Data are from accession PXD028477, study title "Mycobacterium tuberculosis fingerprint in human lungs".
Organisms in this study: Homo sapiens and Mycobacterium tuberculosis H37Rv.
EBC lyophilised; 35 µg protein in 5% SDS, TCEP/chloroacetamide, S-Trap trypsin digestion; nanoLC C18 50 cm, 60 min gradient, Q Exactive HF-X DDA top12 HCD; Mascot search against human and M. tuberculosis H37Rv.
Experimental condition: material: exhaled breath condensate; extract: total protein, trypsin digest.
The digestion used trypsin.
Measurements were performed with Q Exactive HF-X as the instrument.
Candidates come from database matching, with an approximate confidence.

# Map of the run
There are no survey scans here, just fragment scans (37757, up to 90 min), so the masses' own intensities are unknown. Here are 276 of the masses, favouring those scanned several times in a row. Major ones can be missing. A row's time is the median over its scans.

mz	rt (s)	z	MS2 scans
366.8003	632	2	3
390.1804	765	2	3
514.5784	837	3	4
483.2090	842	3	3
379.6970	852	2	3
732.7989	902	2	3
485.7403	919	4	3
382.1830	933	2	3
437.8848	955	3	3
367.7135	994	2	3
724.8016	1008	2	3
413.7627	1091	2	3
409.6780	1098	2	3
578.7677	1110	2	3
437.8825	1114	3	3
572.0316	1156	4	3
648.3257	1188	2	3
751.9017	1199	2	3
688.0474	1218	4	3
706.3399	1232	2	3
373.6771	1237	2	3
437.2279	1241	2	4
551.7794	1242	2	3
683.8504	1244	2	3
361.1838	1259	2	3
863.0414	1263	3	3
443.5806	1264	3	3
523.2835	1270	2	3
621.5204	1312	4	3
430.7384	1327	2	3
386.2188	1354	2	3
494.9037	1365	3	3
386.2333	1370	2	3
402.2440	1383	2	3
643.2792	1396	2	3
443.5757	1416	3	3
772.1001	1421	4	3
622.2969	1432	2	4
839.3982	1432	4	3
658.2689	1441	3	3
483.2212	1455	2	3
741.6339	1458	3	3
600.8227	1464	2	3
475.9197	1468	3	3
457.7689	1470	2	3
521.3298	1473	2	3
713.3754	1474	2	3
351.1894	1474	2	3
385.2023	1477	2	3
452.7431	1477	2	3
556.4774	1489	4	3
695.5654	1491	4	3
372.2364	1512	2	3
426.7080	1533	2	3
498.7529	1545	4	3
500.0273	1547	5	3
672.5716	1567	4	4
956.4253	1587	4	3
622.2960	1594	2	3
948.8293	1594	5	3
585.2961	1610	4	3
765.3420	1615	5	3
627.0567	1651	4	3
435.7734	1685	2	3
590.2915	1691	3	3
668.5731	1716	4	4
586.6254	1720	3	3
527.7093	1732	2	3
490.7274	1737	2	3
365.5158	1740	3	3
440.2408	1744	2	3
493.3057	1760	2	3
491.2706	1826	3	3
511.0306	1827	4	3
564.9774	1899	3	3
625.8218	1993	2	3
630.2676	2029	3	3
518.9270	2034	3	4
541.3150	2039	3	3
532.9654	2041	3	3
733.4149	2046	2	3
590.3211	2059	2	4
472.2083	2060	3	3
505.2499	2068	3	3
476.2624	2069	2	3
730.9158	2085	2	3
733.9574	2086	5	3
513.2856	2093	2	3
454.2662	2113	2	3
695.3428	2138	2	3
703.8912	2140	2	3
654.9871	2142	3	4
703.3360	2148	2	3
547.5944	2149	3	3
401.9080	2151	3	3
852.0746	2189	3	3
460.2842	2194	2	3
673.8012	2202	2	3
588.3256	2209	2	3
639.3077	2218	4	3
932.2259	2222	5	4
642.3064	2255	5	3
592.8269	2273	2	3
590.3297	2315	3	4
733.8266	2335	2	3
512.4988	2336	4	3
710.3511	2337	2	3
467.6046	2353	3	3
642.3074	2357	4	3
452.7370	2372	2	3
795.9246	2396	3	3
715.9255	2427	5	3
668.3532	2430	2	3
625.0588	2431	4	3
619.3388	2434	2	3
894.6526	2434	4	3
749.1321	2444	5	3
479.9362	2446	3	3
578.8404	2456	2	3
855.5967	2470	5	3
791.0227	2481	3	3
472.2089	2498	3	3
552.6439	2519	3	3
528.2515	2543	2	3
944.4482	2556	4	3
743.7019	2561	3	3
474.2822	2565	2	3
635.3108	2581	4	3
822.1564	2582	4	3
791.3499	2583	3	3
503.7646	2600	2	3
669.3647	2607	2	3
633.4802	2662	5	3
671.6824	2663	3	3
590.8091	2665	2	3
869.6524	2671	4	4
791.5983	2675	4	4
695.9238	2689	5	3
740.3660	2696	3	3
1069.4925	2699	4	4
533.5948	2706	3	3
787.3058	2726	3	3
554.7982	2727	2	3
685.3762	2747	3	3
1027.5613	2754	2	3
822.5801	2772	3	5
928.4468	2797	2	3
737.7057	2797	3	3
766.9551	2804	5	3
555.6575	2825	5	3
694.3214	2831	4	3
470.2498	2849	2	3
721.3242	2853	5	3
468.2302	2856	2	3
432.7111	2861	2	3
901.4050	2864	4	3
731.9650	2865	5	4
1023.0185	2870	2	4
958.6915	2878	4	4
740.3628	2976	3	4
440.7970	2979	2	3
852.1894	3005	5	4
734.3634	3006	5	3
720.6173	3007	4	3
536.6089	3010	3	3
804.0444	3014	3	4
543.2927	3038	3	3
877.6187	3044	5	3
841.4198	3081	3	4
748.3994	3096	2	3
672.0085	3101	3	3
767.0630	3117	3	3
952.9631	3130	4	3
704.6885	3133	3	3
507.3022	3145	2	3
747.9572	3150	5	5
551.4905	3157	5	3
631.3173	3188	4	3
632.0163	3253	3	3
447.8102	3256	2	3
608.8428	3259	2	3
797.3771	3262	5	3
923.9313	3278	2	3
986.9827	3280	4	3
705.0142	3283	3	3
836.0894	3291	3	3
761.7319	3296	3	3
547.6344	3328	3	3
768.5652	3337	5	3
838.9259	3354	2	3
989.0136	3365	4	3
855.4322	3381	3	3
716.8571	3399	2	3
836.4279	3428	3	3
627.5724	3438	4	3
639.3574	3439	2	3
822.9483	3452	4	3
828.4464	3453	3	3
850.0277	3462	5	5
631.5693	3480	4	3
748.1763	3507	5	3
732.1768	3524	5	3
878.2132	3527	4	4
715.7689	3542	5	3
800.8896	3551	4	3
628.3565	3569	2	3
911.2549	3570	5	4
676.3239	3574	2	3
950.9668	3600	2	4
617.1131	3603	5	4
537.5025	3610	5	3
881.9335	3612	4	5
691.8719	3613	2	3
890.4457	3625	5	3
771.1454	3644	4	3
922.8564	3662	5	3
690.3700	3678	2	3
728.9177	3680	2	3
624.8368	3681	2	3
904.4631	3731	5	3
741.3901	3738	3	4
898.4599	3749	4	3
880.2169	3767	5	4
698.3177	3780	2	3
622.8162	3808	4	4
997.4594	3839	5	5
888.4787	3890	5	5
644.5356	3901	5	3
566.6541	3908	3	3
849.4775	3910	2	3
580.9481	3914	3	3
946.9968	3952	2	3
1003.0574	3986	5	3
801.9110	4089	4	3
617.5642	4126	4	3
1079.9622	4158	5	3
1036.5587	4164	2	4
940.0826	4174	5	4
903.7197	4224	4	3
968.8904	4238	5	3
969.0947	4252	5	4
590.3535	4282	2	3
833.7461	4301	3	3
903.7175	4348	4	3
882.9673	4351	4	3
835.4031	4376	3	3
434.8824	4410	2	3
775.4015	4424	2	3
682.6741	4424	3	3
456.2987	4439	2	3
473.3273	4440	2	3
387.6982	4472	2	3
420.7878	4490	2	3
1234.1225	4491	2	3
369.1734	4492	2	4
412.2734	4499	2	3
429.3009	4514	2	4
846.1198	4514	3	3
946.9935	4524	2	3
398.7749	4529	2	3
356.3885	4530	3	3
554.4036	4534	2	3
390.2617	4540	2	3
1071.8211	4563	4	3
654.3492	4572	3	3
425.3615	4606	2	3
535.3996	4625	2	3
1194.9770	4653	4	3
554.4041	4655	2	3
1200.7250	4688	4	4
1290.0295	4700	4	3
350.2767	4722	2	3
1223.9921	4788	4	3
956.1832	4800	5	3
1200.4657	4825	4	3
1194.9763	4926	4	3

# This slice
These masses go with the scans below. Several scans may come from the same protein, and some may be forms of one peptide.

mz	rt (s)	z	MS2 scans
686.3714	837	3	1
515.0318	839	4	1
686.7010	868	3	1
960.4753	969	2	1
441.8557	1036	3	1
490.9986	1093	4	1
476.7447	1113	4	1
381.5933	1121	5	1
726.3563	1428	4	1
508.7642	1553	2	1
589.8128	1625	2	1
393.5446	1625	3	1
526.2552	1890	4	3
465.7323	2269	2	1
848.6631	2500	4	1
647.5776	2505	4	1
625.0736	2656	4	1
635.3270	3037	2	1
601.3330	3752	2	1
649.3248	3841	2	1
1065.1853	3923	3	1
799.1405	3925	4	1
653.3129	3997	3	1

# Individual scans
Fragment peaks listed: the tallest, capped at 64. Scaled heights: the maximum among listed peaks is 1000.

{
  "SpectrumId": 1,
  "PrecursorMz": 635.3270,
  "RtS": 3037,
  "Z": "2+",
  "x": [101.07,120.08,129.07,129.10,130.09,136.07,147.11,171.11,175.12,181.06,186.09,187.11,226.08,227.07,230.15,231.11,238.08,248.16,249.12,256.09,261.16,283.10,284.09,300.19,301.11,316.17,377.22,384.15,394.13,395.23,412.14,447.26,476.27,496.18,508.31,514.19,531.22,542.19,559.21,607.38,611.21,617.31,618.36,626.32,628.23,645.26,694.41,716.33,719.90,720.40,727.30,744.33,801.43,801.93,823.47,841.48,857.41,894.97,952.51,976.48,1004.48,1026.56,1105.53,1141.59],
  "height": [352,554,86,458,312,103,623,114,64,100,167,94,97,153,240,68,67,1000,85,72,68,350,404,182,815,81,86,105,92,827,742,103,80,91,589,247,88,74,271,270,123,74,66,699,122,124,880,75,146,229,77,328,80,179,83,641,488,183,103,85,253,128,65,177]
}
Ranked matches:
1) QDGQFSVLFTK (confident)
Fragment matches: a1+ (101.07), F immonium (120.08), y1-H2O+ (129.10), y1-NH3+ (130.09), y1+ (147.11), GQ internal (186.09), SV internal (187.11), b2-H2O+ (226.08), b2-NH3+ (227.07), y2-H2O+ (230.15), FT-H2O internal (231.11), y2+ (248.16), FT internal (249.12), LF internal (261.16), b3-H2O+ (283.10), b3-NH3+ (284.09), SVL internal (300.19), b3+ (301.11), y3-H2O+ (377.22), y3+ (395.23), b4-NH3+ (412.14), FSVL internal (447.26), y8-H2O++ (476.27), y4+ (508.31), b5-NH3+ (559.21), y5+ (607.38), p-H2O++ (626.32), b6-H2O+ (645.26), y6+ (694.41), b7-H2O+ (744.33), y7-H2O+ (823.47), y7+ (841.48), b8-H2O+ (857.41), y8-NH3+ (952.51), b9-H2O+ (1004.48), y9+ (1026.56), b10-H2O+ (1105.53), y10+ (1141.59)

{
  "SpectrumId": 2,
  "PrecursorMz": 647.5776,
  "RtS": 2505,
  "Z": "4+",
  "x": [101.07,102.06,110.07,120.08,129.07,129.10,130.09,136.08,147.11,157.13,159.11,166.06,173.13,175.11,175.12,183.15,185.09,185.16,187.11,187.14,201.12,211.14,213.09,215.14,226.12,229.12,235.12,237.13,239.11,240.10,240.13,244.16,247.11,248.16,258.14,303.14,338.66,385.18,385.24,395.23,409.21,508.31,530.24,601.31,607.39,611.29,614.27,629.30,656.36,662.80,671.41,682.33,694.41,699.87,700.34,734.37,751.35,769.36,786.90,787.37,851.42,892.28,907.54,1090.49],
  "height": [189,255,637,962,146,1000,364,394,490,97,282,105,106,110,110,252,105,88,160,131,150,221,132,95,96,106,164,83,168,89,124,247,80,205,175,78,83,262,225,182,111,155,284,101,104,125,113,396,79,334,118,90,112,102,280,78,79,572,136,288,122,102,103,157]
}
Ranked matches:
1) HTFSGVASVESSSGEAFHVGKTPIVG (confident)
Fragment matches: E immonium (102.06), H immonium (110.07), F immonium (120.08), y2+ (175.11), b2+ (239.11), VAS-H2O internal (240.13), VAS internal (258.14), b8-H2O++ (385.18), y4+ (385.24), b5+ (530.24), a6+ (601.31), b6-H2O+ (611.29), b6+ (629.30), y13++ (656.36), y7+ (671.41), b7-H2O+ (682.33), y14++ (699.87), b7+ (700.34), b8-H2O+ (769.36), y16++ (786.90), b8+ (787.37), y17++ (851.42), y9+ (907.54)

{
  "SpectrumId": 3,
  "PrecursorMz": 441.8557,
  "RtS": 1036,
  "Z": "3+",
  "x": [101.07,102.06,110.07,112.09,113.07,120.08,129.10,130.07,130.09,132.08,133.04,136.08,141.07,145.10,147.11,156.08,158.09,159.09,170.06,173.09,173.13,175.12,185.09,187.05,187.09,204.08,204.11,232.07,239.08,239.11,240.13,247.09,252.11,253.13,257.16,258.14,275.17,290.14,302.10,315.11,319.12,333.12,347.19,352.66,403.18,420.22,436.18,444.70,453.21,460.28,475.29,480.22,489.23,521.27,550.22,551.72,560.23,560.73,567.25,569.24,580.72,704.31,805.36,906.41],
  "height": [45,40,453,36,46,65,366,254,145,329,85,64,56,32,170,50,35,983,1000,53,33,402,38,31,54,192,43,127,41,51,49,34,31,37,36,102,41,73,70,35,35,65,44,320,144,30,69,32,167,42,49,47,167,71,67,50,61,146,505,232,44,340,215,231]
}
Ranked matches:
1) WC[Carbamidomethyl]ATTHNYDR (confident)
Source protein: Hepatocyte growth factor activator serine protease (HGFAC, Q04756)
Fragment matches: H immonium (110.07), R-NH3 immonium (112.09), C(cam) immonium (133.04), Y immonium (136.08), AT-CO internal (145.10), y1-NH3+ (158.09), W immonium (159.09), AT internal (173.09), y1+ (175.12), C[Carbamidomethyl]A-CO internal (204.08), C[Carbamidomethyl]A internal (232.07), TH internal (239.11), HN internal (252.11), y2+ (290.14), C[Carbamidomethyl]AT-H2O internal (315.11), a2+ (319.12), C[Carbamidomethyl]AT internal (333.12), y5++ (352.66), y6++ (403.18), b7++ (436.18), y7-H2O++ (444.70), y3+ (453.21), y8-H2O++ (480.22), y8++ (489.23), y4-NH3+ (550.22), y9-H2O++ (560.23), y9-NH3++ (560.73), y4+ (567.25), y9++ (569.24), y5+ (704.31), y6+ (805.36), y7+ (906.41)

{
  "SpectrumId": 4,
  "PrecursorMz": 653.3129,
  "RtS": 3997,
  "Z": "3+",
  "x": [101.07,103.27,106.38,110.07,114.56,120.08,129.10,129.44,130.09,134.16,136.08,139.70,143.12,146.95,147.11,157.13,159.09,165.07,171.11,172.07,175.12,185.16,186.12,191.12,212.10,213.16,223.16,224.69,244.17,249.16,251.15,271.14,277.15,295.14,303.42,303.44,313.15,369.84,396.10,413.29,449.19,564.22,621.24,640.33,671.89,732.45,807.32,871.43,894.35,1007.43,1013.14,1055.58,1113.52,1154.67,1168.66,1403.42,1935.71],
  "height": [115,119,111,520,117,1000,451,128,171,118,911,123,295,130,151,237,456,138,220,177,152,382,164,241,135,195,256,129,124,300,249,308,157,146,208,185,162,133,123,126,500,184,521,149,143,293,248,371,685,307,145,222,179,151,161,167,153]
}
Ranked matches:
1) NGVAYLYGIISWGDGC[Carbamidomethyl]GR (confident)
Source protein: Hepatocyte growth factor activator serine protease (HGFAC, Q04756)
Fragment matches: Y immonium (136.08), W immonium (159.09), b2+ (172.07), y1+ (175.12), b3+ (271.14), y4+ (449.19), y5+ (564.22), y6+ (621.24), y7+ (807.32), y8+ (894.35), y9+ (1007.43)

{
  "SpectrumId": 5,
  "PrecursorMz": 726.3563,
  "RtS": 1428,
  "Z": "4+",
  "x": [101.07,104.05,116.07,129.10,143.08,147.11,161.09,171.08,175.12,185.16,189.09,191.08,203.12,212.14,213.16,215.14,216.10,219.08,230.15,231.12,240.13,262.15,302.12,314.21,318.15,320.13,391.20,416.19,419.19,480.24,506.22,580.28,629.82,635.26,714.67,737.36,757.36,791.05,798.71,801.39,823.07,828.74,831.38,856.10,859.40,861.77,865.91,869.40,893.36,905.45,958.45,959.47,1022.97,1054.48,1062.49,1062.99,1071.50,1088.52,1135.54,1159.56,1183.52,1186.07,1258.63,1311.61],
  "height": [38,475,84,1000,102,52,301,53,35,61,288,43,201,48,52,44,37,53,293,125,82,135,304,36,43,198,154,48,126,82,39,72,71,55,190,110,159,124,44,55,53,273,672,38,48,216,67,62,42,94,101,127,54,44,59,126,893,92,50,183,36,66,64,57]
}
Ranked matches:
1) TSMVITKPEGQEQSQVAEKPVEDESR (confident)
Fragment matches: Q immonium (101.07), M immonium (104.05), a2+ (161.09), b2-H2O+ (171.08), y1+ (175.12), VI-CO internal (185.16), b2+ (189.09), SM-CO internal (191.08), MV-CO internal (203.12), TK-H2O internal (212.14), VI internal (213.16), IT internal (215.14), QS internal (216.10), SM internal (219.08), TK internal (230.15), MV internal (231.12), y2+ (262.15), b3-H2O+ (302.12), VIT internal (314.21), SMV internal (318.15), b3+ (320.13), y3+ (391.20), y7++ (416.19), b4+ (419.19), y8++ (480.24), y4+ (506.22), y10++ (580.28), y11++ (629.82), y5+ (635.26), y19+++ (714.67), y13++ (737.36), y20+++ (757.36), y21+++ (791.05), y14++ (801.39), y22+++ (828.74), y7+ (831.38), y23+++ (861.77), y15++ (865.91), y24+++ (905.45), y17++ (958.45), y8+ (959.47), y18++ (1022.97), y19-H2O++ (1062.49), y19-NH3++ (1062.99), y19++ (1071.50), y9+ (1088.52), y20++ (1135.54), y10+ (1159.56), y21++ (1186.07), y11+ (1258.63)

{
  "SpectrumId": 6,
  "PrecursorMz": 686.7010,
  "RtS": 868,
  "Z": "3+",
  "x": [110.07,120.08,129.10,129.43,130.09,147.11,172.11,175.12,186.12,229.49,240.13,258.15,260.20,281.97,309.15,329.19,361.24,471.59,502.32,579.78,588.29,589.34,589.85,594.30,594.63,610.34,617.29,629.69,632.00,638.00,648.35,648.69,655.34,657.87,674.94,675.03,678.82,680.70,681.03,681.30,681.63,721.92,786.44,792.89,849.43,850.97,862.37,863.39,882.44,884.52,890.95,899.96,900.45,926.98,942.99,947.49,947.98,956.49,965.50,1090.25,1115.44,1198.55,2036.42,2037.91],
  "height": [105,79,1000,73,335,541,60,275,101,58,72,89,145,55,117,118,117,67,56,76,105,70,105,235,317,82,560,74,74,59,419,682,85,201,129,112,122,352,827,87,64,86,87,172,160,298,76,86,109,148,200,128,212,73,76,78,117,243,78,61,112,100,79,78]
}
Ranked matches:
1) N[Deamidated]GGKEEKHHRPGQQITLK (probable)
Fragment matches: H immonium (110.07), y1-H2O+ (129.10), y1-NH3+ (130.09), y1+ (147.11), GK internal (186.12), KE-H2O internal (240.13), KE internal (258.15), y2+ (260.20), y3+ (361.24), y10++ (589.34), y15+++ (610.34), y17+++ (648.35), y17+++ iso1 (648.69), y11++ (657.87), p-H2O+++ (680.70), p-NH3+++ (681.03), y12++ (721.92), y13++ (786.44), b14++ (792.89), b15++ (849.43), y14++ (850.97), y8+ (884.52), b16-H2O++ (890.95), b16++ (899.96), b16++ iso1 (900.45), b17-H2O++ (947.49), b17-NH3++ (947.98), b17++ (956.49)

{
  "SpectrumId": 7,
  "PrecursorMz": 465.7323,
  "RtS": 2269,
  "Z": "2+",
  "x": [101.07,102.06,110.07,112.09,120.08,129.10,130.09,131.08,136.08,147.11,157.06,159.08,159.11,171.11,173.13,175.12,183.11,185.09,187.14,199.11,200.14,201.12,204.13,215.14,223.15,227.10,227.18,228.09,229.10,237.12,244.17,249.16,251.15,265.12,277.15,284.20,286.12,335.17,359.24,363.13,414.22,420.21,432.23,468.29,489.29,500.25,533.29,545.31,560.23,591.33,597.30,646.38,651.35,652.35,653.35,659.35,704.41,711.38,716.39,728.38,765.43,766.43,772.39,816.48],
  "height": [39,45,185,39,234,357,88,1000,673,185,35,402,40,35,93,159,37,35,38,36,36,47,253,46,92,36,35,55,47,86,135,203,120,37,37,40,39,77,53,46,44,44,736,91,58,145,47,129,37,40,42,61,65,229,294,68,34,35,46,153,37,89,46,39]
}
Ranked matches: no reliable match

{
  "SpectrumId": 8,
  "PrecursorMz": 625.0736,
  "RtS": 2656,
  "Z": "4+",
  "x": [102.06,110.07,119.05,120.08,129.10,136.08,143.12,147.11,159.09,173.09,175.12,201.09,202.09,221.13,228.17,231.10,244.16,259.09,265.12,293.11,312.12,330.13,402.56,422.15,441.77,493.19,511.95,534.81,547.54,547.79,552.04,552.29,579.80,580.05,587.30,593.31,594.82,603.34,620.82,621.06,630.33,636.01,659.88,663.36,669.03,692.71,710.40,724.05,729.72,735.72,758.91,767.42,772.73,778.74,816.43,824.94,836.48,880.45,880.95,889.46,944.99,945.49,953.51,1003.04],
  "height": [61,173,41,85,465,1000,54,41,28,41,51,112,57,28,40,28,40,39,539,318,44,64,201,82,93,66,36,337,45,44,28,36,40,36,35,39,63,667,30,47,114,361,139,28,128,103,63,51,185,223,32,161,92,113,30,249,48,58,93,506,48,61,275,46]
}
Ranked matches:
1) YEEAVKEDNTIHWTRPQKPR (confident)
Fragment matches: E immonium (102.06), H immonium (110.07), Y immonium (136.08), W immonium (159.09), EA-CO internal (173.09), y1+ (175.12), EA internal (201.09), VK internal (228.17), EE-CO internal (231.10), EE internal (259.09), a2+ (265.12), b2+ (293.11), EEA-H2O internal (312.12), EEA internal (330.13), y9+++ (402.56), b3+ (422.15), y7++ (441.77), b4+ (493.19), y12+++ (511.95), y8++ (534.81), y18++++ (552.04), y18++++ iso1 (552.29), y14+++ (593.31), y9-NH3++ (594.82), y9++ (603.34), p-NH3++++ (620.82), p-NH3++++ iso1 (621.06), y15+++ (636.01), y10++ (659.88), y16+++ (669.03), y17+++ (692.71), y11++ (710.40), y18+++ (735.72), y12-NH3++ (758.91), y12++ (767.42), y19+++ (778.74), y13-NH3++ (816.43), y13++ (824.94), y14-H2O++ (880.45), y14-NH3++ (880.95), y14++ (889.46), y15-NH3++ (944.99), y15-NH3++ iso1 (945.49), y15++ (953.51), y16++ (1003.04)

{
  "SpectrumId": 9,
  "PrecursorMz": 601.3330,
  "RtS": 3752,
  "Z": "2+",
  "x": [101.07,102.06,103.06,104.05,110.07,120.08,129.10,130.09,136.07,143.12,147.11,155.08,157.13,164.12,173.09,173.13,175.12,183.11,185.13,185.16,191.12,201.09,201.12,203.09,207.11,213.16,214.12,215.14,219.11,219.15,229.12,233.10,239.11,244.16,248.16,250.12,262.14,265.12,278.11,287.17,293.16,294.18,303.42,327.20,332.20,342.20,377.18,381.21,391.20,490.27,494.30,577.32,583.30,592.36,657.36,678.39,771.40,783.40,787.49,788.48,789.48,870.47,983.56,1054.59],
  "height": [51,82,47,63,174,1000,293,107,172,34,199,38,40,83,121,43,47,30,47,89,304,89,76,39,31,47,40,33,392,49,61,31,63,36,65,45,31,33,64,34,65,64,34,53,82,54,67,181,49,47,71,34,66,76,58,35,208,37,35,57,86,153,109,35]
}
Ranked matches:
1) FALVNYISFK (confident)
Fragment matches: F immonium (120.08), y1-H2O+ (129.10), y1-NH3+ (130.09), Y immonium (136.07), y1+ (147.11), AL-CO internal (157.13), IS-CO internal (173.13), IS-H2O internal (183.11), AL internal (185.13), LV-CO internal (185.16), a2+ (191.12), IS internal (201.12), LV internal (213.16), VN internal (214.12), b2+ (219.11), NY-CO internal (250.12), NY internal (278.11), y2+ (294.18), LVN internal (327.20), b3+ (332.20), VNY internal (377.18), y3+ (381.21), NYI internal (391.20), LVNY internal (490.27), y4+ (494.30), y5+ (657.36), y6+ (771.40), y7+ (870.47), y8+ (983.56), y9+ (1054.59)

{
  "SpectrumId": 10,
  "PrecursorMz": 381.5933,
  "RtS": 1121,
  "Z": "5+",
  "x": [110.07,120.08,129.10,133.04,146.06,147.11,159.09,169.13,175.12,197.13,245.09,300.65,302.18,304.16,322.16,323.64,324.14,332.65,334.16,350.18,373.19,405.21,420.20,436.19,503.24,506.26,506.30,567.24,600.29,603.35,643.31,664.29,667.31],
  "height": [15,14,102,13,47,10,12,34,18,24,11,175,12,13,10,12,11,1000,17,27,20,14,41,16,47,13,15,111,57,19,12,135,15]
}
Ranked matches:
1) GKWEKPFEMKHTTER (probable)
Fragment matches: H immonium (110.07), F immonium (120.08), W immonium (159.09), y1+ (175.12), y2+ (304.16), y5++ (322.16), y3+ (405.21), y4+ (506.26), y5+ (643.31)

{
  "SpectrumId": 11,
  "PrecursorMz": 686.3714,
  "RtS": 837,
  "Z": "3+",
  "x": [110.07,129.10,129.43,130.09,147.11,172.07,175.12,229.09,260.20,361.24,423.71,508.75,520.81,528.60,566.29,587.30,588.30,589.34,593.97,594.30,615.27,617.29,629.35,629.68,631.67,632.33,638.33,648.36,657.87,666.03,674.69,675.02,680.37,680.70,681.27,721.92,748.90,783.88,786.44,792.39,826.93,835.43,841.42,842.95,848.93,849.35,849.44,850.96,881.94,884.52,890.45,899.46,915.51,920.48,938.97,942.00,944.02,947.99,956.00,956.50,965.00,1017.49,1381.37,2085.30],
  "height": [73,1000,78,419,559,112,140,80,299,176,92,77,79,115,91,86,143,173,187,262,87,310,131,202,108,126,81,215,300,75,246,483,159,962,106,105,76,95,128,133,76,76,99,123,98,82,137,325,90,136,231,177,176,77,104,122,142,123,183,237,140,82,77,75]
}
Against scan 6, the neutral mass is about 0.99 Da lighter. Recurring here: that scan's y3+, y8+, y10++, y11++, y12++, y13++, y14++ and y17+++. Moved by the same mass, divided by the ion's charge: scan 6's b14++ to 792.39, b15++ to 848.93, b16++ to 899.46, b17++ to 956.00.
Ranked matches:
1) NGGKEEKHHRPGQQITLK (confident)
Fragment matches: H immonium (110.07), y1-H2O+ (129.10), y1-NH3+ (130.09), y1+ (147.11), b2+ (172.07), b3+ (229.09), y2+ (260.20), y3+ (361.24), y9++ (520.81), b10++ (587.30), y10++ (589.34), b6+ (615.27), y16+++ (629.35), y16+++ iso1 (629.68), y17+++ (648.36), y11++ (657.87), p-H2O+++ (680.37), p-NH3+++ (680.70), y12++ (721.92), b14-NH3++ (783.88), y13++ (786.44), b14++ (792.39), b15++ (848.93), b15++ iso1 (849.44), y14++ (850.96), y8+ (884.52), b16-H2O++ (890.45), b16++ (899.46), b17++ (956.00), b17++ iso1 (956.50), b9+ (1017.49)

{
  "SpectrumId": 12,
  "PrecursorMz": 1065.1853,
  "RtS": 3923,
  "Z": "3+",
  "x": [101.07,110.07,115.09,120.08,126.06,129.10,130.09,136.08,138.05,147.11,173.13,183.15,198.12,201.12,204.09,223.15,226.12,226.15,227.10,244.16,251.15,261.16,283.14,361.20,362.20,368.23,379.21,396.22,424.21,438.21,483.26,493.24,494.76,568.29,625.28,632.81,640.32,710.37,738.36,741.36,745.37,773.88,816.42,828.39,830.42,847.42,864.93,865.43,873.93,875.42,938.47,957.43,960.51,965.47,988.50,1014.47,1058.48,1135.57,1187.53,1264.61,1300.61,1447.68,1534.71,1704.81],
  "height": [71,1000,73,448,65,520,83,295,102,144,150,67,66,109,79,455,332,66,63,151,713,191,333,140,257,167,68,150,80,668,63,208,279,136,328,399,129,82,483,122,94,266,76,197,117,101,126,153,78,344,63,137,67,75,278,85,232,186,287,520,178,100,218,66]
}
Ranked matches:
1) HLQMDIHIFEPQGISFLETESTFMTNK (confident)
Fragment matches: Q immonium (101.07), H immonium (110.07), F immonium (120.08), y1-H2O+ (129.10), y1-NH3+ (130.09), y1+ (147.11), IS-CO internal (173.13), PQ-CO internal (198.12), IS internal (201.12), a2+ (223.15), PQ internal (226.12), EP internal (227.10), b2+ (251.15), y2+ (261.16), PQG internal (283.14), b3-H2O+ (361.20), y3+ (362.20), b3+ (379.21), PQGI internal (396.22), b7++ (438.21), PQGIS internal (483.26), y4+ (493.24), b8++ (494.76), b9++ (568.29), b5+ (625.28), b10++ (632.81), y5+ (640.32), a6+ (710.37), b6+ (738.36), y6+ (741.36), b12++ (745.37), b13++ (773.88), y7+ (828.39), b14++ (830.42), a7+ (847.42), b15-H2O++ (864.93), b15-NH3++ (865.43), b15++ (873.93), b7+ (875.42), b16-H2O++ (938.47), y8+ (957.43), a8+ (960.51), y17++ (965.47), b8+ (988.50), y9+ (1058.48), b9+ (1135.57), y10+ (1187.53), b10+ (1264.61), y11+ (1300.61), y12+ (1447.68), y13+ (1534.71), y15+ (1704.81)

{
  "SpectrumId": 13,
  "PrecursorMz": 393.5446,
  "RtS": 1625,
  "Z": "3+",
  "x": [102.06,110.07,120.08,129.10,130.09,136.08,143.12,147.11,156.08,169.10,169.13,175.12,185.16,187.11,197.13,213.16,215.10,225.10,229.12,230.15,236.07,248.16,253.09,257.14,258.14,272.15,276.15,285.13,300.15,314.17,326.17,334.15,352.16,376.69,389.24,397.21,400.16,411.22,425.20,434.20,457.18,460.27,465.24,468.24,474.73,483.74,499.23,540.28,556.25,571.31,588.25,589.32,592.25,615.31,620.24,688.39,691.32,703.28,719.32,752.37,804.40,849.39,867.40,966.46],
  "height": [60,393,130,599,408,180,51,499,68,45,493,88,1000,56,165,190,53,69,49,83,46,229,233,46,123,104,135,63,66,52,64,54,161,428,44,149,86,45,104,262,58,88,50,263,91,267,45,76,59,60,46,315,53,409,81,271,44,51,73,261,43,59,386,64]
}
Ranked matches:
1) VLVDHFGYTK (confident)
Source protein: Apolipoprotein B-100 (APOB, P04114)
Fragment matches: H immonium (110.07), F immonium (120.08), y1-H2O+ (129.10), y1-NH3+ (130.09), Y immonium (136.08), y1+ (147.11), a2+ (185.16), VD-CO internal (187.11), b2+ (213.16), VD internal (215.10), DH-CO internal (225.10), y2-H2O+ (230.15), y2+ (248.16), DH internal (253.09), HF-CO internal (257.14), HF internal (285.13), VDH internal (352.16), y6++ (376.69), DHF internal (400.16), y3+ (411.22), y7-H2O++ (425.20), y7++ (434.20), DHFG internal (457.18), LVDH internal (465.24), y4+ (468.24), y8-H2O++ (474.73), y8++ (483.74), VDHF internal (499.23), y9++ (540.28), y5+ (615.31), y6+ (752.37), y7-H2O+ (849.39), y7+ (867.40), y8+ (966.46)

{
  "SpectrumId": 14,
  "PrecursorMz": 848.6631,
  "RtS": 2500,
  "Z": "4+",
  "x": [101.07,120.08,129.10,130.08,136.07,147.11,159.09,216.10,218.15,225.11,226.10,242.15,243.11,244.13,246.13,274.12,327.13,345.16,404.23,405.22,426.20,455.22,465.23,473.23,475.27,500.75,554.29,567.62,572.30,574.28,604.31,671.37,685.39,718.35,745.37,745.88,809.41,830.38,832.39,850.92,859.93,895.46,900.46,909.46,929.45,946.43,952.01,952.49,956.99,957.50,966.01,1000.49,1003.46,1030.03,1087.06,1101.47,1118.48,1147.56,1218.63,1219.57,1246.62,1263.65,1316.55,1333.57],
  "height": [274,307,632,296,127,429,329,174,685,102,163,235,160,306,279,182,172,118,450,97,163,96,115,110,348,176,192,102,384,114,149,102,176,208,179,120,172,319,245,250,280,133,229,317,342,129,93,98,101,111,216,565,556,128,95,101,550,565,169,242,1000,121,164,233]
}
Ranked matches: not identified

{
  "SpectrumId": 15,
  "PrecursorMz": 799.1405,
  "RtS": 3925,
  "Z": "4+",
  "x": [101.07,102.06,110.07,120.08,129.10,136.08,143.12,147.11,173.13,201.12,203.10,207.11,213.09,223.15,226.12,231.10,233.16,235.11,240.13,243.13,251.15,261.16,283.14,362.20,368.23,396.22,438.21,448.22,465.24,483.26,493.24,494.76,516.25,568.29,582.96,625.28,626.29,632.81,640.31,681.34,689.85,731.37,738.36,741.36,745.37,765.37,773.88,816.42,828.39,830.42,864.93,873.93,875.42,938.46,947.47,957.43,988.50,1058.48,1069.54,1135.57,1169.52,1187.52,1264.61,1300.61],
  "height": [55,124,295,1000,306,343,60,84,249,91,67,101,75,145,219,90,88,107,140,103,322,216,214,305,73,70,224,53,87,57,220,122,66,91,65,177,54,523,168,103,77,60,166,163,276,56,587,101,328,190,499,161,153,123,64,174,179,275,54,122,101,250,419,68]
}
The same neutral mass as scan 12, at another charge and at about the same time. Recurring here: scan 12's y4+, y5+, y6+, y7+, y8+, y9+, y10+ and y11+.
Ranked matches:
1) HLQMDIHIFEPQGISFLETESTFMTNK (confident)
Fragment matches: Q immonium (101.07), E immonium (102.06), H immonium (110.07), F immonium (120.08), y1-H2O+ (129.10), y1+ (147.11), IS-CO internal (173.13), IS internal (201.12), ET-CO internal (203.10), SF-CO internal (207.11), ET-H2O internal (213.09), a2+ (223.15), PQ internal (226.12), ET internal (231.10), SF internal (235.11), LE internal (243.13), b2+ (251.15), y2+ (261.16), PQG internal (283.14), y3+ (362.20), PQGI internal (396.22), b7++ (438.21), PQGIS internal (483.26), y4+ (493.24), b8++ (494.76), b13+++ (516.25), b9++ (568.29), b15+++ (582.96), b5+ (625.28), b10++ (632.81), y5+ (640.31), b11++ (681.34), b6+ (738.36), y6+ (741.36), b12++ (745.37), b13-NH3++ (765.37), b13++ (773.88), y7+ (828.39), b14++ (830.42), b15-H2O++ (864.93), b15++ (873.93), b7+ (875.42), b16-H2O++ (938.46), b16++ (947.47), y8+ (957.43), b8+ (988.50), y9+ (1058.48), b9+ (1135.57), y10-H2O+ (1169.52), y10+ (1187.52), b10+ (1264.61), y11+ (1300.61)

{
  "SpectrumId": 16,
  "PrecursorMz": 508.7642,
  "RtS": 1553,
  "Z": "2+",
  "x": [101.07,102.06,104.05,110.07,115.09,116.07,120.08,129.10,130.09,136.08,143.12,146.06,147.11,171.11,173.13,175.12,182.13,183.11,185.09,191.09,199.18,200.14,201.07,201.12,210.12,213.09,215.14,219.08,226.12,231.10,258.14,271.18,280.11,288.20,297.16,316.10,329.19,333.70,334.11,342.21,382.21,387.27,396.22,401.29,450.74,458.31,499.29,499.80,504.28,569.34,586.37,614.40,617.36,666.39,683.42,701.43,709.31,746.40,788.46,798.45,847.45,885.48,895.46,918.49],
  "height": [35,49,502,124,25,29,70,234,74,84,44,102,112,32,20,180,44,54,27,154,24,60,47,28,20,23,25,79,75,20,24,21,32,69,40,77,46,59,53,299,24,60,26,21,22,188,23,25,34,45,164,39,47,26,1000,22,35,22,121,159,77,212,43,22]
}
Ranked matches:
1) MSDPQAVLR (confident)
Fragment matches: Q immonium (101.07), M immonium (104.05), AV-CO internal (143.12), AV internal (171.11), y1+ (175.12), DP-CO internal (185.09), a2+ (191.09), b2-H2O+ (201.07), DP internal (213.09), b2+ (219.08), PQ internal (226.12), y2-NH3+ (271.18), y2+ (288.20), PQA internal (297.16), b3-H2O+ (316.10), y6-NH3++ (333.70), b3+ (334.11), y6++ (342.21), y3+ (387.27), PQAV internal (396.22), y4+ (458.31), y5-NH3+ (569.34), y5+ (586.37), y6-NH3+ (666.39), y6+ (683.42), y7+ (798.45), y8+ (885.48)

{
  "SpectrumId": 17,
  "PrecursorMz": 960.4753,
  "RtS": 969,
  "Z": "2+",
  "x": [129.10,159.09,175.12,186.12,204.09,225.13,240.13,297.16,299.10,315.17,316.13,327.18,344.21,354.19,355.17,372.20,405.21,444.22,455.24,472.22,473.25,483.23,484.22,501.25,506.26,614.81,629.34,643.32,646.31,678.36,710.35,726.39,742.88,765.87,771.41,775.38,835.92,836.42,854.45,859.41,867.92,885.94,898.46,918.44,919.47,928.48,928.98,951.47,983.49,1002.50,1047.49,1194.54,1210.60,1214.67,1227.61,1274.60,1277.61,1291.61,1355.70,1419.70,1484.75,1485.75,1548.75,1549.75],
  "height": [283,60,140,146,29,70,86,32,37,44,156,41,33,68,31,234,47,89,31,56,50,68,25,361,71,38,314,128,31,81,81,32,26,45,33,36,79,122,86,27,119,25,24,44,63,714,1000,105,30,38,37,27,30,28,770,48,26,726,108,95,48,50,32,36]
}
Relative to scan 10, the neutral mass is about 16.01 Da heavier. Recurring here: that scan's y1+, y3+, y4+ and y5+.
Ranked matches:
1) GKWEKPFEM[Oxidation]KHTTER (confident)
Fragment matches: W immonium (159.09), y1+ (175.12), b2+ (186.12), WE internal (316.13), a3+ (344.21), b3-H2O+ (354.19), b3-NH3+ (355.17), b3+ (372.20), y3+ (405.21), KWE internal (444.22), a4+ (473.25), b4-H2O+ (483.23), b4-NH3+ (484.22), b4+ (501.25), y4+ (506.26), b5+ (629.34), y5+ (643.32), y10++ (646.31), y11-CH4SO++ (678.36), y11++ (710.35), b6+ (726.39), y12-H2O++ (765.87), y6+ (771.41), y13-CH4SO++ (835.92), y13-CH4SO++ iso1 (836.42), y7-CH4SO+ (854.45), y13-NH3++ (859.41), y13++ (867.92), y7+ (918.44), p-CH4SO++ (928.48), p-CH4SO++ iso1 (928.98), p-H2O++ (951.47), y8-CH4SO+ (983.49), b8+ (1002.50), y8+ (1047.49), y10-CH4SO+ (1227.61), y10+ (1291.61), y11-CH4SO+ (1355.70), y11+ (1419.70), y12-CH4SO+ (1484.75), y12-CH4SO+ iso1 (1485.75), y12+ (1548.75), y12+ iso1 (1549.75)

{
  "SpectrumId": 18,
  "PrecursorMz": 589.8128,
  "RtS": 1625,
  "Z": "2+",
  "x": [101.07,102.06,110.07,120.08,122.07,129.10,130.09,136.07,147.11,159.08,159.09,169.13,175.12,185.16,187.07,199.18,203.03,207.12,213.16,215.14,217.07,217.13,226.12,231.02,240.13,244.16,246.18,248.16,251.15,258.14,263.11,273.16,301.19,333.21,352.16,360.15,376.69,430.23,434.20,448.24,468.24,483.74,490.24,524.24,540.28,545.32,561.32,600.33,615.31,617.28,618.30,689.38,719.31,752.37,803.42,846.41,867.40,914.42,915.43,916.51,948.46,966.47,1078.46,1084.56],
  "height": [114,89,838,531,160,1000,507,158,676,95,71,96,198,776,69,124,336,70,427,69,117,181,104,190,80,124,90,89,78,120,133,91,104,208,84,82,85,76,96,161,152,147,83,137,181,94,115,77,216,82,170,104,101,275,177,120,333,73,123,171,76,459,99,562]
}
Same neutral mass as scan 13, in a different charge state and at about the same time. The peaks in common include scan 13's y5+, y6+, y6++, y7+, y7++, y8+, y8++ and y9++.
Ranked matches:
1) VLVDHFGYTK (confident)
Source protein: Apolipoprotein B-100 (APOB, P04114)
Fragment matches: H immonium (110.07), F immonium (120.08), y1-H2O+ (129.10), y1-NH3+ (130.09), Y immonium (136.07), y1+ (147.11), a2+ (185.16), b2+ (213.16), y2+ (248.16), VDH internal (352.16), y6++ (376.69), y7++ (434.20), y4+ (468.24), y8++ (483.74), y9++ (540.28), y5+ (615.31), y6+ (752.37), y7+ (867.40), y8-H2O+ (948.46), y8+ (966.47)

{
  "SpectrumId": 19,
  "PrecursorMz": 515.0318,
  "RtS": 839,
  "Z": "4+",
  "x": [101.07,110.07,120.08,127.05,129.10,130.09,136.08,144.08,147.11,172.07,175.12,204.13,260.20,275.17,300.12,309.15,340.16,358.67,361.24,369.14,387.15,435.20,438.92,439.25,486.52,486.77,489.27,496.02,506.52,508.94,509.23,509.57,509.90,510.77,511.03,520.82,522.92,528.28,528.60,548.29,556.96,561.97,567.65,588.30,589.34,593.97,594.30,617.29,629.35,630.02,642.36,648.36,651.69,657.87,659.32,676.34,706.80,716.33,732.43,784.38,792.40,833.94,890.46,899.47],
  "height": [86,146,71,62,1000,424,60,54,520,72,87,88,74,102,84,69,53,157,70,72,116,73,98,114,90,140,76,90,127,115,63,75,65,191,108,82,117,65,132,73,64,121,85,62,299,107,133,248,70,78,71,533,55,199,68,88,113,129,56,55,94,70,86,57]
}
Same neutral mass as scan 11, at another charge and at about the same time. Recurring here: scan 11's y1+, y2+, y3+, y9++, y10++, y11++, y16+++ and y17+++.
Ranked matches:
1) NGGKEEKHHRPGQQITLK (confident)
Fragment matches: Q immonium (101.07), H immonium (110.07), y1-H2O+ (129.10), y1-NH3+ (130.09), a2+ (144.08), y1+ (147.11), b2+ (172.07), y2+ (260.20), b4-NH3+ (340.16), y3+ (361.24), y11+++ (438.92), y11+++ iso1 (439.25), y17++++ (486.52), y17++++ iso1 (486.77), p-NH3++++ (510.77), p-NH3++++ iso1 (511.03), y9++ (520.82), HHRP internal (528.28), b14+++ (528.60), y14+++ (567.65), y10++ (589.34), y16+++ (629.35), y17+++ (648.36), y11++ (657.87), b14++ (792.40), b16-H2O++ (890.46), b16++ (899.47)

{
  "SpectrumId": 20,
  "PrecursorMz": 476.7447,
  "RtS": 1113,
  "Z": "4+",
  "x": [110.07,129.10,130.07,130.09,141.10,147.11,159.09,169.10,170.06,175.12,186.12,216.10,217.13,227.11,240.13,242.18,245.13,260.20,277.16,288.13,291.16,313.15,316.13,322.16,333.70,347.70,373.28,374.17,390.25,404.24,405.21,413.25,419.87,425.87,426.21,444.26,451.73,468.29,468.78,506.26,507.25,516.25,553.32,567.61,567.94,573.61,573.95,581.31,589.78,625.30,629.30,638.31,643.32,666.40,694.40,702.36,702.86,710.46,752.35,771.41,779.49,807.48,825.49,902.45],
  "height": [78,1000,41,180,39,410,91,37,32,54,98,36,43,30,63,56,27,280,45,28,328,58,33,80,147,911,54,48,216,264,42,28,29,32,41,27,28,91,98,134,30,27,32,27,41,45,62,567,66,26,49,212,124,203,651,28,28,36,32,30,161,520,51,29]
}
Same neutral mass as scan 10, at another charge and at about the same time. Recurring here: that scan's y1+, y3+, y4+, y5+ and y5++.
Ranked matches:
1) GKWEKPFEMKHTTER (confident)
Fragment matches: H immonium (110.07), W immonium (159.09), b2-NH3+ (169.10), y1+ (175.12), b2+ (186.12), y5-H2O++ (313.15), y5++ (322.16), y3+ (405.21), y10+++ (425.87), y10+++ iso1 (426.21), y7++ (451.73), y4+ (506.26), y8++ (516.25), y13+++ (573.61), y13+++ iso1 (573.95), y9++ (589.78), y5-H2O+ (625.30), y10-H2O++ (629.30), y10++ (638.31), y5+ (643.32), y11++ (702.36), y11++ iso1 (702.86), y6+ (771.41), y7+ (902.45)

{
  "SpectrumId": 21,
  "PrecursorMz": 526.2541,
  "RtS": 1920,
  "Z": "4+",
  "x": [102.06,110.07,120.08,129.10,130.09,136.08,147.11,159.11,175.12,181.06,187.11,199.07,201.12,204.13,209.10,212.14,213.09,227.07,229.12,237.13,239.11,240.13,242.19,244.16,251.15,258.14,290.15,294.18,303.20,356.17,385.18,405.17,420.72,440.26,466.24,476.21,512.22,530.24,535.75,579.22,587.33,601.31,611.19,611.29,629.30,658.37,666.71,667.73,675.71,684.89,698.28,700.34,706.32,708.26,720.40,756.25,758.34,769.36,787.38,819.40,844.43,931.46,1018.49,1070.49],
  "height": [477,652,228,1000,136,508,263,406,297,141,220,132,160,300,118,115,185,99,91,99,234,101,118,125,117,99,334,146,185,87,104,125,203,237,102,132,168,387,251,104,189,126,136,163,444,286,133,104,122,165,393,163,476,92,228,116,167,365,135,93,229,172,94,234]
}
Ranked matches:
1) HTFSGVASVES[Dehydrated]SSGEAFHVGK (possible)
2) HTFSGVASVE[Dehydrated]SSSGEAFHVGK (unlikely)
3) HTFSGVAS[Dehydrated]VESSSGEAFHVGK (unlikely)
4) HTFSGVASVESS[Dehydrated]SGEAFHVGK (unlikely)
Too few site-determining ions to place the modification firmly.
Fragment matches (best match): E immonium (102.06), H immonium (110.07), F immonium (120.08), y1-H2O+ (129.10), y1-NH3+ (130.09), y1+ (147.11), ES[Dehydrated]-H2O internal (181.06), y2-NH3+ (187.11), ES[Dehydrated] internal (199.07), VE-CO internal (201.12), y2+ (204.13), VE internal (229.12), HV internal (237.13), b2+ (239.11), VAS-H2O internal (240.13), VAS internal (258.14), y3+ (303.20), AFH internal (356.17), b8-H2O++ (385.18), y4+ (440.26), y9++ (466.24), b5-H2O+ (512.22), b5+ (530.24), y11-NH3++ (535.75), y5+ (587.33), a6+ (601.31), b6-H2O+ (611.29), b6+ (629.30), y6+ (658.37), b7+ (700.34), b16++ (758.34), b8-H2O+ (769.36), b8+ (787.38), y8+ (844.43), y9+ (931.46), y10+ (1018.49), y11-NH3+ (1070.49)

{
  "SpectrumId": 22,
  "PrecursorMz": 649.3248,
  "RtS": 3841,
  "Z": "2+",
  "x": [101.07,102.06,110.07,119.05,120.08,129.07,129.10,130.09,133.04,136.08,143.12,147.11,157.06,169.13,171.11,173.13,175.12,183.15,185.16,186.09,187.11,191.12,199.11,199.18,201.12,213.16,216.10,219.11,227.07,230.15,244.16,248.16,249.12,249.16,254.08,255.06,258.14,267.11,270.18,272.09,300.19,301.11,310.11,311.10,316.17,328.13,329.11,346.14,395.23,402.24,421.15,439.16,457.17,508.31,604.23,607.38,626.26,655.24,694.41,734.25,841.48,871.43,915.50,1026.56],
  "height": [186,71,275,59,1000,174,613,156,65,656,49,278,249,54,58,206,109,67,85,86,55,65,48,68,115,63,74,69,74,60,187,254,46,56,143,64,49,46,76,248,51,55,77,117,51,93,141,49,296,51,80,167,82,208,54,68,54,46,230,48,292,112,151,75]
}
Relative to scan 1, this peptide measures about 28.00 Da heavier. Recurring here: that scan's y1+, y2+, y3+, y4+, y5+, y6+, y7+ and y9+. Shifted by that mass: that scan's b3+ to 329.11.
Ranked matches:
1) [Formyl]-QDGQFSVLFTK (probable)
Fragment matches: Q immonium (101.07), F immonium (120.08), a1+ (129.07), y1-H2O+ (129.10), y1-NH3+ (130.09), y1+ (147.11), b1+ (157.06), VL-CO internal (185.16), GQ internal (186.09), SV internal (187.11), VL internal (213.16), y2-H2O+ (230.15), y2+ (248.16), FT internal (249.12), b2-H2O+ (254.08), b2-NH3+ (255.06), b2+ (272.09), SVL internal (300.19), a3+ (301.11), b3-H2O+ (311.10), b3+ (329.11), y3+ (395.23), b4-H2O+ (439.16), b4+ (457.17), y4+ (508.31), b5+ (604.23), y5+ (607.38), y6+ (694.41), y7+ (841.48), y9+ (1026.56)

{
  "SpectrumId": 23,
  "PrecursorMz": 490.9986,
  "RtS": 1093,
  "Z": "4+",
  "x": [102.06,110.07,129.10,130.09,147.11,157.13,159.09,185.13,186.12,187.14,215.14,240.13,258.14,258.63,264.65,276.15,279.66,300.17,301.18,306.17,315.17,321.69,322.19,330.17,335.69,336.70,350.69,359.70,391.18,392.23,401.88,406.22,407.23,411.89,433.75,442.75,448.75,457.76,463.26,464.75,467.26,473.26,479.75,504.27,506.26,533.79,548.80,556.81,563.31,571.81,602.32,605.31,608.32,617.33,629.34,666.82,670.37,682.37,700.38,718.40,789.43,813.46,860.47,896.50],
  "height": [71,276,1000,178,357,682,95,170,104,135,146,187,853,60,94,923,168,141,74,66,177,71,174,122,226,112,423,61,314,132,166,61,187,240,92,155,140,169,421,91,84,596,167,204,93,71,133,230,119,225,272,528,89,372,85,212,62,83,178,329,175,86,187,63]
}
Ranked matches: no reliable match

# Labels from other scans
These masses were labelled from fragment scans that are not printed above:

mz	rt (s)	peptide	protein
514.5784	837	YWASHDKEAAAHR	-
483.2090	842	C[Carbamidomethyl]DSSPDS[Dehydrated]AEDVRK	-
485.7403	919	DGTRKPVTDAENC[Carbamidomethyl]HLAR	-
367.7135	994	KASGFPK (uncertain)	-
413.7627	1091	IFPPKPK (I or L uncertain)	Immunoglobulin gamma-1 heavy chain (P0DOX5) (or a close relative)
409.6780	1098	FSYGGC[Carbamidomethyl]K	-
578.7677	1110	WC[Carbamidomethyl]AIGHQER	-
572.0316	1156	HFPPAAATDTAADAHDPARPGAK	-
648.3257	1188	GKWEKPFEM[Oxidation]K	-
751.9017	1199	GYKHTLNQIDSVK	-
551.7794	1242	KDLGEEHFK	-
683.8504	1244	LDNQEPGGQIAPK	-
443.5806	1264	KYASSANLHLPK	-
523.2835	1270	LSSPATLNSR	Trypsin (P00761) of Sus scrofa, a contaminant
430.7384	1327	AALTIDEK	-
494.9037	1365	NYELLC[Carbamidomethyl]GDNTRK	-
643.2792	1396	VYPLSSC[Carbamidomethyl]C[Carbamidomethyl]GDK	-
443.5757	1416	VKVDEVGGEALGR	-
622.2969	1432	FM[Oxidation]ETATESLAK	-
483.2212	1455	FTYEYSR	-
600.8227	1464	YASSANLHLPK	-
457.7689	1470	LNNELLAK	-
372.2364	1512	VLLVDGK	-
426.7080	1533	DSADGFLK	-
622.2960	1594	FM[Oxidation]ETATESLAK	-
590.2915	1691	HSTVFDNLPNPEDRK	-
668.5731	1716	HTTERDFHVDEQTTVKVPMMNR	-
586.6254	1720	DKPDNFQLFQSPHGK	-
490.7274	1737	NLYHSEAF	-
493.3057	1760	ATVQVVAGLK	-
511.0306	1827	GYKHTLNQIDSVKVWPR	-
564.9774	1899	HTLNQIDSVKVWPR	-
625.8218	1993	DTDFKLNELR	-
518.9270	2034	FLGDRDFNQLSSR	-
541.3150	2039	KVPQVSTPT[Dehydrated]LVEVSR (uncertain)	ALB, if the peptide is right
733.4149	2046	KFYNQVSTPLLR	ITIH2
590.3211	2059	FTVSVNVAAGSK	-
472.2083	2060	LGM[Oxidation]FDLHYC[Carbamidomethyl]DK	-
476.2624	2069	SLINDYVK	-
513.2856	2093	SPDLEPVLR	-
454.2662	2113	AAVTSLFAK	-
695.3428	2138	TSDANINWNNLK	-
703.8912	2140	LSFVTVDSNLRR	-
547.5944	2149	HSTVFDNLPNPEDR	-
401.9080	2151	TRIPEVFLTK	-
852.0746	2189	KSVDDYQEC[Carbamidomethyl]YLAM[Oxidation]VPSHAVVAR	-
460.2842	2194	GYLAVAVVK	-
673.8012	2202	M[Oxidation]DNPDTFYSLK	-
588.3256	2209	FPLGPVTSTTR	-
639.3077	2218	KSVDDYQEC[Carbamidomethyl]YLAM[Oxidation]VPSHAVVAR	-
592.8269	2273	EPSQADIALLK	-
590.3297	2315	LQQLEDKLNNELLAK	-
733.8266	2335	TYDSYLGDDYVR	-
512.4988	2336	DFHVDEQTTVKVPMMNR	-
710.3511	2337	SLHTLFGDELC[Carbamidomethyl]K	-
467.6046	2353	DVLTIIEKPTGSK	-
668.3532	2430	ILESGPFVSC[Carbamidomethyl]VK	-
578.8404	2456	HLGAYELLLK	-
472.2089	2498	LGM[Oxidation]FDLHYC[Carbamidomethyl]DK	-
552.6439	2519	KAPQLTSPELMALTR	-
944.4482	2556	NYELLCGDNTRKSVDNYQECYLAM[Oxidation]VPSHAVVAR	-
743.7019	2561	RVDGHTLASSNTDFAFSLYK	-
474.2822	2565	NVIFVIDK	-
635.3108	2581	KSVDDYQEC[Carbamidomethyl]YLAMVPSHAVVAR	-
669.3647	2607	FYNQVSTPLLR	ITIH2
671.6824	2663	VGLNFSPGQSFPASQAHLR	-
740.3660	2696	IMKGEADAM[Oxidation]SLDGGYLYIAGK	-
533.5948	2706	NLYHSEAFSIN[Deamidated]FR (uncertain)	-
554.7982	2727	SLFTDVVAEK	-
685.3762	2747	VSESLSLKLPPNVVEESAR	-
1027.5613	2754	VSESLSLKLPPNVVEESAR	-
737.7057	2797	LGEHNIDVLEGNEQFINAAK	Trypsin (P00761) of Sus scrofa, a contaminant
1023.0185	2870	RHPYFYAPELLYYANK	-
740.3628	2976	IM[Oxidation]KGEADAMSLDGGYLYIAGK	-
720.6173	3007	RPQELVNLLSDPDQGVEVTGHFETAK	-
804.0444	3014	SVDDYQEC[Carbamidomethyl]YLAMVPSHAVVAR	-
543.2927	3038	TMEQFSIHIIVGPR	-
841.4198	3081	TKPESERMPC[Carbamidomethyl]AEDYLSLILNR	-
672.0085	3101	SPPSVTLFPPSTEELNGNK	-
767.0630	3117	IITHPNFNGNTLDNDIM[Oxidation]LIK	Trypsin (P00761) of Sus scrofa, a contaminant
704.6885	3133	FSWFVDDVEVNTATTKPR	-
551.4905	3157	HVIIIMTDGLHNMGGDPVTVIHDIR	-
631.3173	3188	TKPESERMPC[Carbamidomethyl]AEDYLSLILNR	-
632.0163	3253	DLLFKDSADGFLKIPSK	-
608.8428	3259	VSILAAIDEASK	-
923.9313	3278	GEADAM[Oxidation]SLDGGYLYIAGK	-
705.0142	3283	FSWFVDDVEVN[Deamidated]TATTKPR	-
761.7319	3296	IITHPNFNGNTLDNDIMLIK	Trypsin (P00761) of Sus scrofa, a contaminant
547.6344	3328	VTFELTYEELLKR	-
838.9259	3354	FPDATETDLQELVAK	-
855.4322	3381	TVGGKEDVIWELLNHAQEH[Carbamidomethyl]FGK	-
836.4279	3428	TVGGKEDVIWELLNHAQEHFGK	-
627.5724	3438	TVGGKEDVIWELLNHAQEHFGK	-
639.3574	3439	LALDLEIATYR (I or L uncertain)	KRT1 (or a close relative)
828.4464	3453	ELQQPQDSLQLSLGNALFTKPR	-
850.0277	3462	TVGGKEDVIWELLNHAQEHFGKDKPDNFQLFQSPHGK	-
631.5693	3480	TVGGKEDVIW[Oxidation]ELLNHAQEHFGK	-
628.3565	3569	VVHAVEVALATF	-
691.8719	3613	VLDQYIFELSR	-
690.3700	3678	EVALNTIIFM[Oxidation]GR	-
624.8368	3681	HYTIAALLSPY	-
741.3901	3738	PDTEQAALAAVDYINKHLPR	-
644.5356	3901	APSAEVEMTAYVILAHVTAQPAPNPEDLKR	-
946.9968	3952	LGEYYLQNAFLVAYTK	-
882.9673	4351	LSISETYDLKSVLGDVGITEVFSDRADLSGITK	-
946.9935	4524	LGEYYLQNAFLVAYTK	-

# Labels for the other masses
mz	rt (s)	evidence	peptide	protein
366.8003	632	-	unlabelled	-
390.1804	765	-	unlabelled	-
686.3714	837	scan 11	NGGKEEKHHRPGQQITLK	-
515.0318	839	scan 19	NGGKEEKHHRPGQQITLK	-
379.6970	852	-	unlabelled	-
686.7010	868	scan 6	N[Deamidated]GGKEEKHHRPGQQITLK	-
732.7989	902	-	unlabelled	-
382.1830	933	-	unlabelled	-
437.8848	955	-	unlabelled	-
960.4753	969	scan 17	GKWEKPFEM[Oxidation]KHTTER	-
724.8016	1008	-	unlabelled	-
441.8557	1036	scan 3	WC[Carbamidomethyl]ATTHNYDR	HGFAC
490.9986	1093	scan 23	unlabelled	-
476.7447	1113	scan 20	GKWEKPFEMKHTTER	-
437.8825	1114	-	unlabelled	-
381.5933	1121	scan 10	GKWEKPFEMKHTTER	-
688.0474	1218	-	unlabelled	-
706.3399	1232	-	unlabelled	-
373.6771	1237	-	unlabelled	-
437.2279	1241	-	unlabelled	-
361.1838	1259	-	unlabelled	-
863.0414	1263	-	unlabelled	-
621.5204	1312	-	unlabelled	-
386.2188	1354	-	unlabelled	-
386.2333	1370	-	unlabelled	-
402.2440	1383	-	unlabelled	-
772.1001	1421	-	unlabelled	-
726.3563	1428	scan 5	TSMVITKPEGQEQSQVAEKPVEDESR	-
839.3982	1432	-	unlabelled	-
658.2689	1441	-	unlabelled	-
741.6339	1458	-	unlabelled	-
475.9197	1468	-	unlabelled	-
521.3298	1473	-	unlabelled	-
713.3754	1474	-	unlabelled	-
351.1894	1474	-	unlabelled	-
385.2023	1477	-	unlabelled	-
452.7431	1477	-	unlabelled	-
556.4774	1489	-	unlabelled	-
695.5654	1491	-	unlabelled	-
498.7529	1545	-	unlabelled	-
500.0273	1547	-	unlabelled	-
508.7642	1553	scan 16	MSDPQAVLR	-
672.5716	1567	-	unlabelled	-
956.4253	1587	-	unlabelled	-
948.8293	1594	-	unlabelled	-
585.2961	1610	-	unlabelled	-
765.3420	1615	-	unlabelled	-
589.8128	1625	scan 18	VLVDHFGYTK	APOB
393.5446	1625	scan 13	VLVDHFGYTK	APOB
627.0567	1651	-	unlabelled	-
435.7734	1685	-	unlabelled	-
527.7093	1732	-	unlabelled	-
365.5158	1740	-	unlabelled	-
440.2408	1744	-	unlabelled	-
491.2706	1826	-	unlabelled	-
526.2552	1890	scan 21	HTFSGVASVES[Dehydrated]SSGEAFHVGK (site uncertain)	-
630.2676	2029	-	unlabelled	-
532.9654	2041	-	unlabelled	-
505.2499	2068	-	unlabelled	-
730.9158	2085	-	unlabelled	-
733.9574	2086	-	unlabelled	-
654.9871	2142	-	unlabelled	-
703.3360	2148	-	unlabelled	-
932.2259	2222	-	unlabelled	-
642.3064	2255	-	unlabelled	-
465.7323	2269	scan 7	unlabelled	-
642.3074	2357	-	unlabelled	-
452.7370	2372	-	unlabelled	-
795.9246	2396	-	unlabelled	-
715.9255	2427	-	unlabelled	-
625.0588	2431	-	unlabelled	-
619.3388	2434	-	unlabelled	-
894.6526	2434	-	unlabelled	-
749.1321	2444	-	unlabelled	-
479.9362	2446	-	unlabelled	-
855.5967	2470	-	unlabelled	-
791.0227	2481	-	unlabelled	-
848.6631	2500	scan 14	unlabelled	-
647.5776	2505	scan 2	HTFSGVASVESSSGEAFHVGKTPIVG	-
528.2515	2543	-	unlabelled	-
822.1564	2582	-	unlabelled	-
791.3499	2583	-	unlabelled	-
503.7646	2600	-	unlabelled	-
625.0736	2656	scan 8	YEEAVKEDNTIHWTRPQKPR	-
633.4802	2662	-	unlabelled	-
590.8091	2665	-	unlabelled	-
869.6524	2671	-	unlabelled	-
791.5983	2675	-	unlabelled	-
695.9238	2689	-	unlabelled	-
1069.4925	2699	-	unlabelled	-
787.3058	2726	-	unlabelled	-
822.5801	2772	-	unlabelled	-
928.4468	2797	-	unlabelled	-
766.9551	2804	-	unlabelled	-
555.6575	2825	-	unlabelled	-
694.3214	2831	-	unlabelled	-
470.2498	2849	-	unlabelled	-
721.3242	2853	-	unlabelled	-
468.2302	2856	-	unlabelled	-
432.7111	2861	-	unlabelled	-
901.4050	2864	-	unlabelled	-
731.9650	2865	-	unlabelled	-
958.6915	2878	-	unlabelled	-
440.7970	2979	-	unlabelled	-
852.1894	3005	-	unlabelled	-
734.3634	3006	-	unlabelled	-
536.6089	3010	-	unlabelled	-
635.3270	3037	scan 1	QDGQFSVLFTK	-
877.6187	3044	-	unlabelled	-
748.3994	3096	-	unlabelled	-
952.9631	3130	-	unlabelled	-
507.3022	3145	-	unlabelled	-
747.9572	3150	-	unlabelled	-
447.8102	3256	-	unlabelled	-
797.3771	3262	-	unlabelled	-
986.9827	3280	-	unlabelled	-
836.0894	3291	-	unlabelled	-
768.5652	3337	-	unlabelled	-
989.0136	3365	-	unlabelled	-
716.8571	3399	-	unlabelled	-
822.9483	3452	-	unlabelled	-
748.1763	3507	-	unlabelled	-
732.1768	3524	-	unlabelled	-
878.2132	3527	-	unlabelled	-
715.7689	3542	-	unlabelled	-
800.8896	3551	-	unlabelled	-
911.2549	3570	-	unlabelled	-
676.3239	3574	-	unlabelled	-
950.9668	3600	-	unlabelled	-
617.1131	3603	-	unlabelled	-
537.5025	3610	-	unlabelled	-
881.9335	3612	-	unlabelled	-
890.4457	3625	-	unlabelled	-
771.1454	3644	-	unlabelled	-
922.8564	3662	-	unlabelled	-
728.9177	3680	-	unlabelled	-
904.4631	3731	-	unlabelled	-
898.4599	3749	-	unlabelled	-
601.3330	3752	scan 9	FALVNYISFK	-
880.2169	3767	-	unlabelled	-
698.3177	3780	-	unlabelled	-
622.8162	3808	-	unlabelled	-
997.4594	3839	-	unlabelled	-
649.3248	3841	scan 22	[Formyl]-QDGQFSVLFTK	-
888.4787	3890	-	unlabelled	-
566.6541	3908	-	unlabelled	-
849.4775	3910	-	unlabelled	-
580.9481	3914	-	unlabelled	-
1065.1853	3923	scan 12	HLQMDIHIFEPQGISFLETESTFMTNK	-
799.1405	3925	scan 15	HLQMDIHIFEPQGISFLETESTFMTNK	-
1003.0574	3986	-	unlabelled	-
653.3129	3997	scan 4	NGVAYLYGIISWGDGC[Carbamidomethyl]GR	HGFAC
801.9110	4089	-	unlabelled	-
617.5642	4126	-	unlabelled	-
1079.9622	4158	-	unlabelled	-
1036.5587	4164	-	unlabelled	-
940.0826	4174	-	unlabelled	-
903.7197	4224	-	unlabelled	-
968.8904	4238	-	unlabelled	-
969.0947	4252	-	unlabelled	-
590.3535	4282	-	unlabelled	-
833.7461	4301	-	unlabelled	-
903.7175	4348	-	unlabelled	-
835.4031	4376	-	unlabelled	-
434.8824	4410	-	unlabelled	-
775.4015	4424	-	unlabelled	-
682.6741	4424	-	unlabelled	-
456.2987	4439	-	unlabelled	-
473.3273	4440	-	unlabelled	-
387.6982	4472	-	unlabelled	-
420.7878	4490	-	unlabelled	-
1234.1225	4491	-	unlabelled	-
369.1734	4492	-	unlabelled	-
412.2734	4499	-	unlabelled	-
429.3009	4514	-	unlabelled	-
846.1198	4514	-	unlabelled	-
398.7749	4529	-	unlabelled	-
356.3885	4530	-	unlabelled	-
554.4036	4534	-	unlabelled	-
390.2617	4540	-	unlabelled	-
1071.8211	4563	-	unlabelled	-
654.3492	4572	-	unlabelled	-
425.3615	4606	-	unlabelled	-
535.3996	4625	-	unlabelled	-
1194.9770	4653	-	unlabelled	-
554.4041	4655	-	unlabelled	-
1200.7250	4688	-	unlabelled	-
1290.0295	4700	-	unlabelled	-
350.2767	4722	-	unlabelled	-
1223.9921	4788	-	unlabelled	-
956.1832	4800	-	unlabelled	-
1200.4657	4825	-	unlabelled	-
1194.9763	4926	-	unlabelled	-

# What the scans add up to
- Scans 3 and 4: 2 peptides of Hepatocyte growth factor activator serine protease (HGFAC, Q04756). These scans cover residues 132-141 and 607-624 of its 655 residues.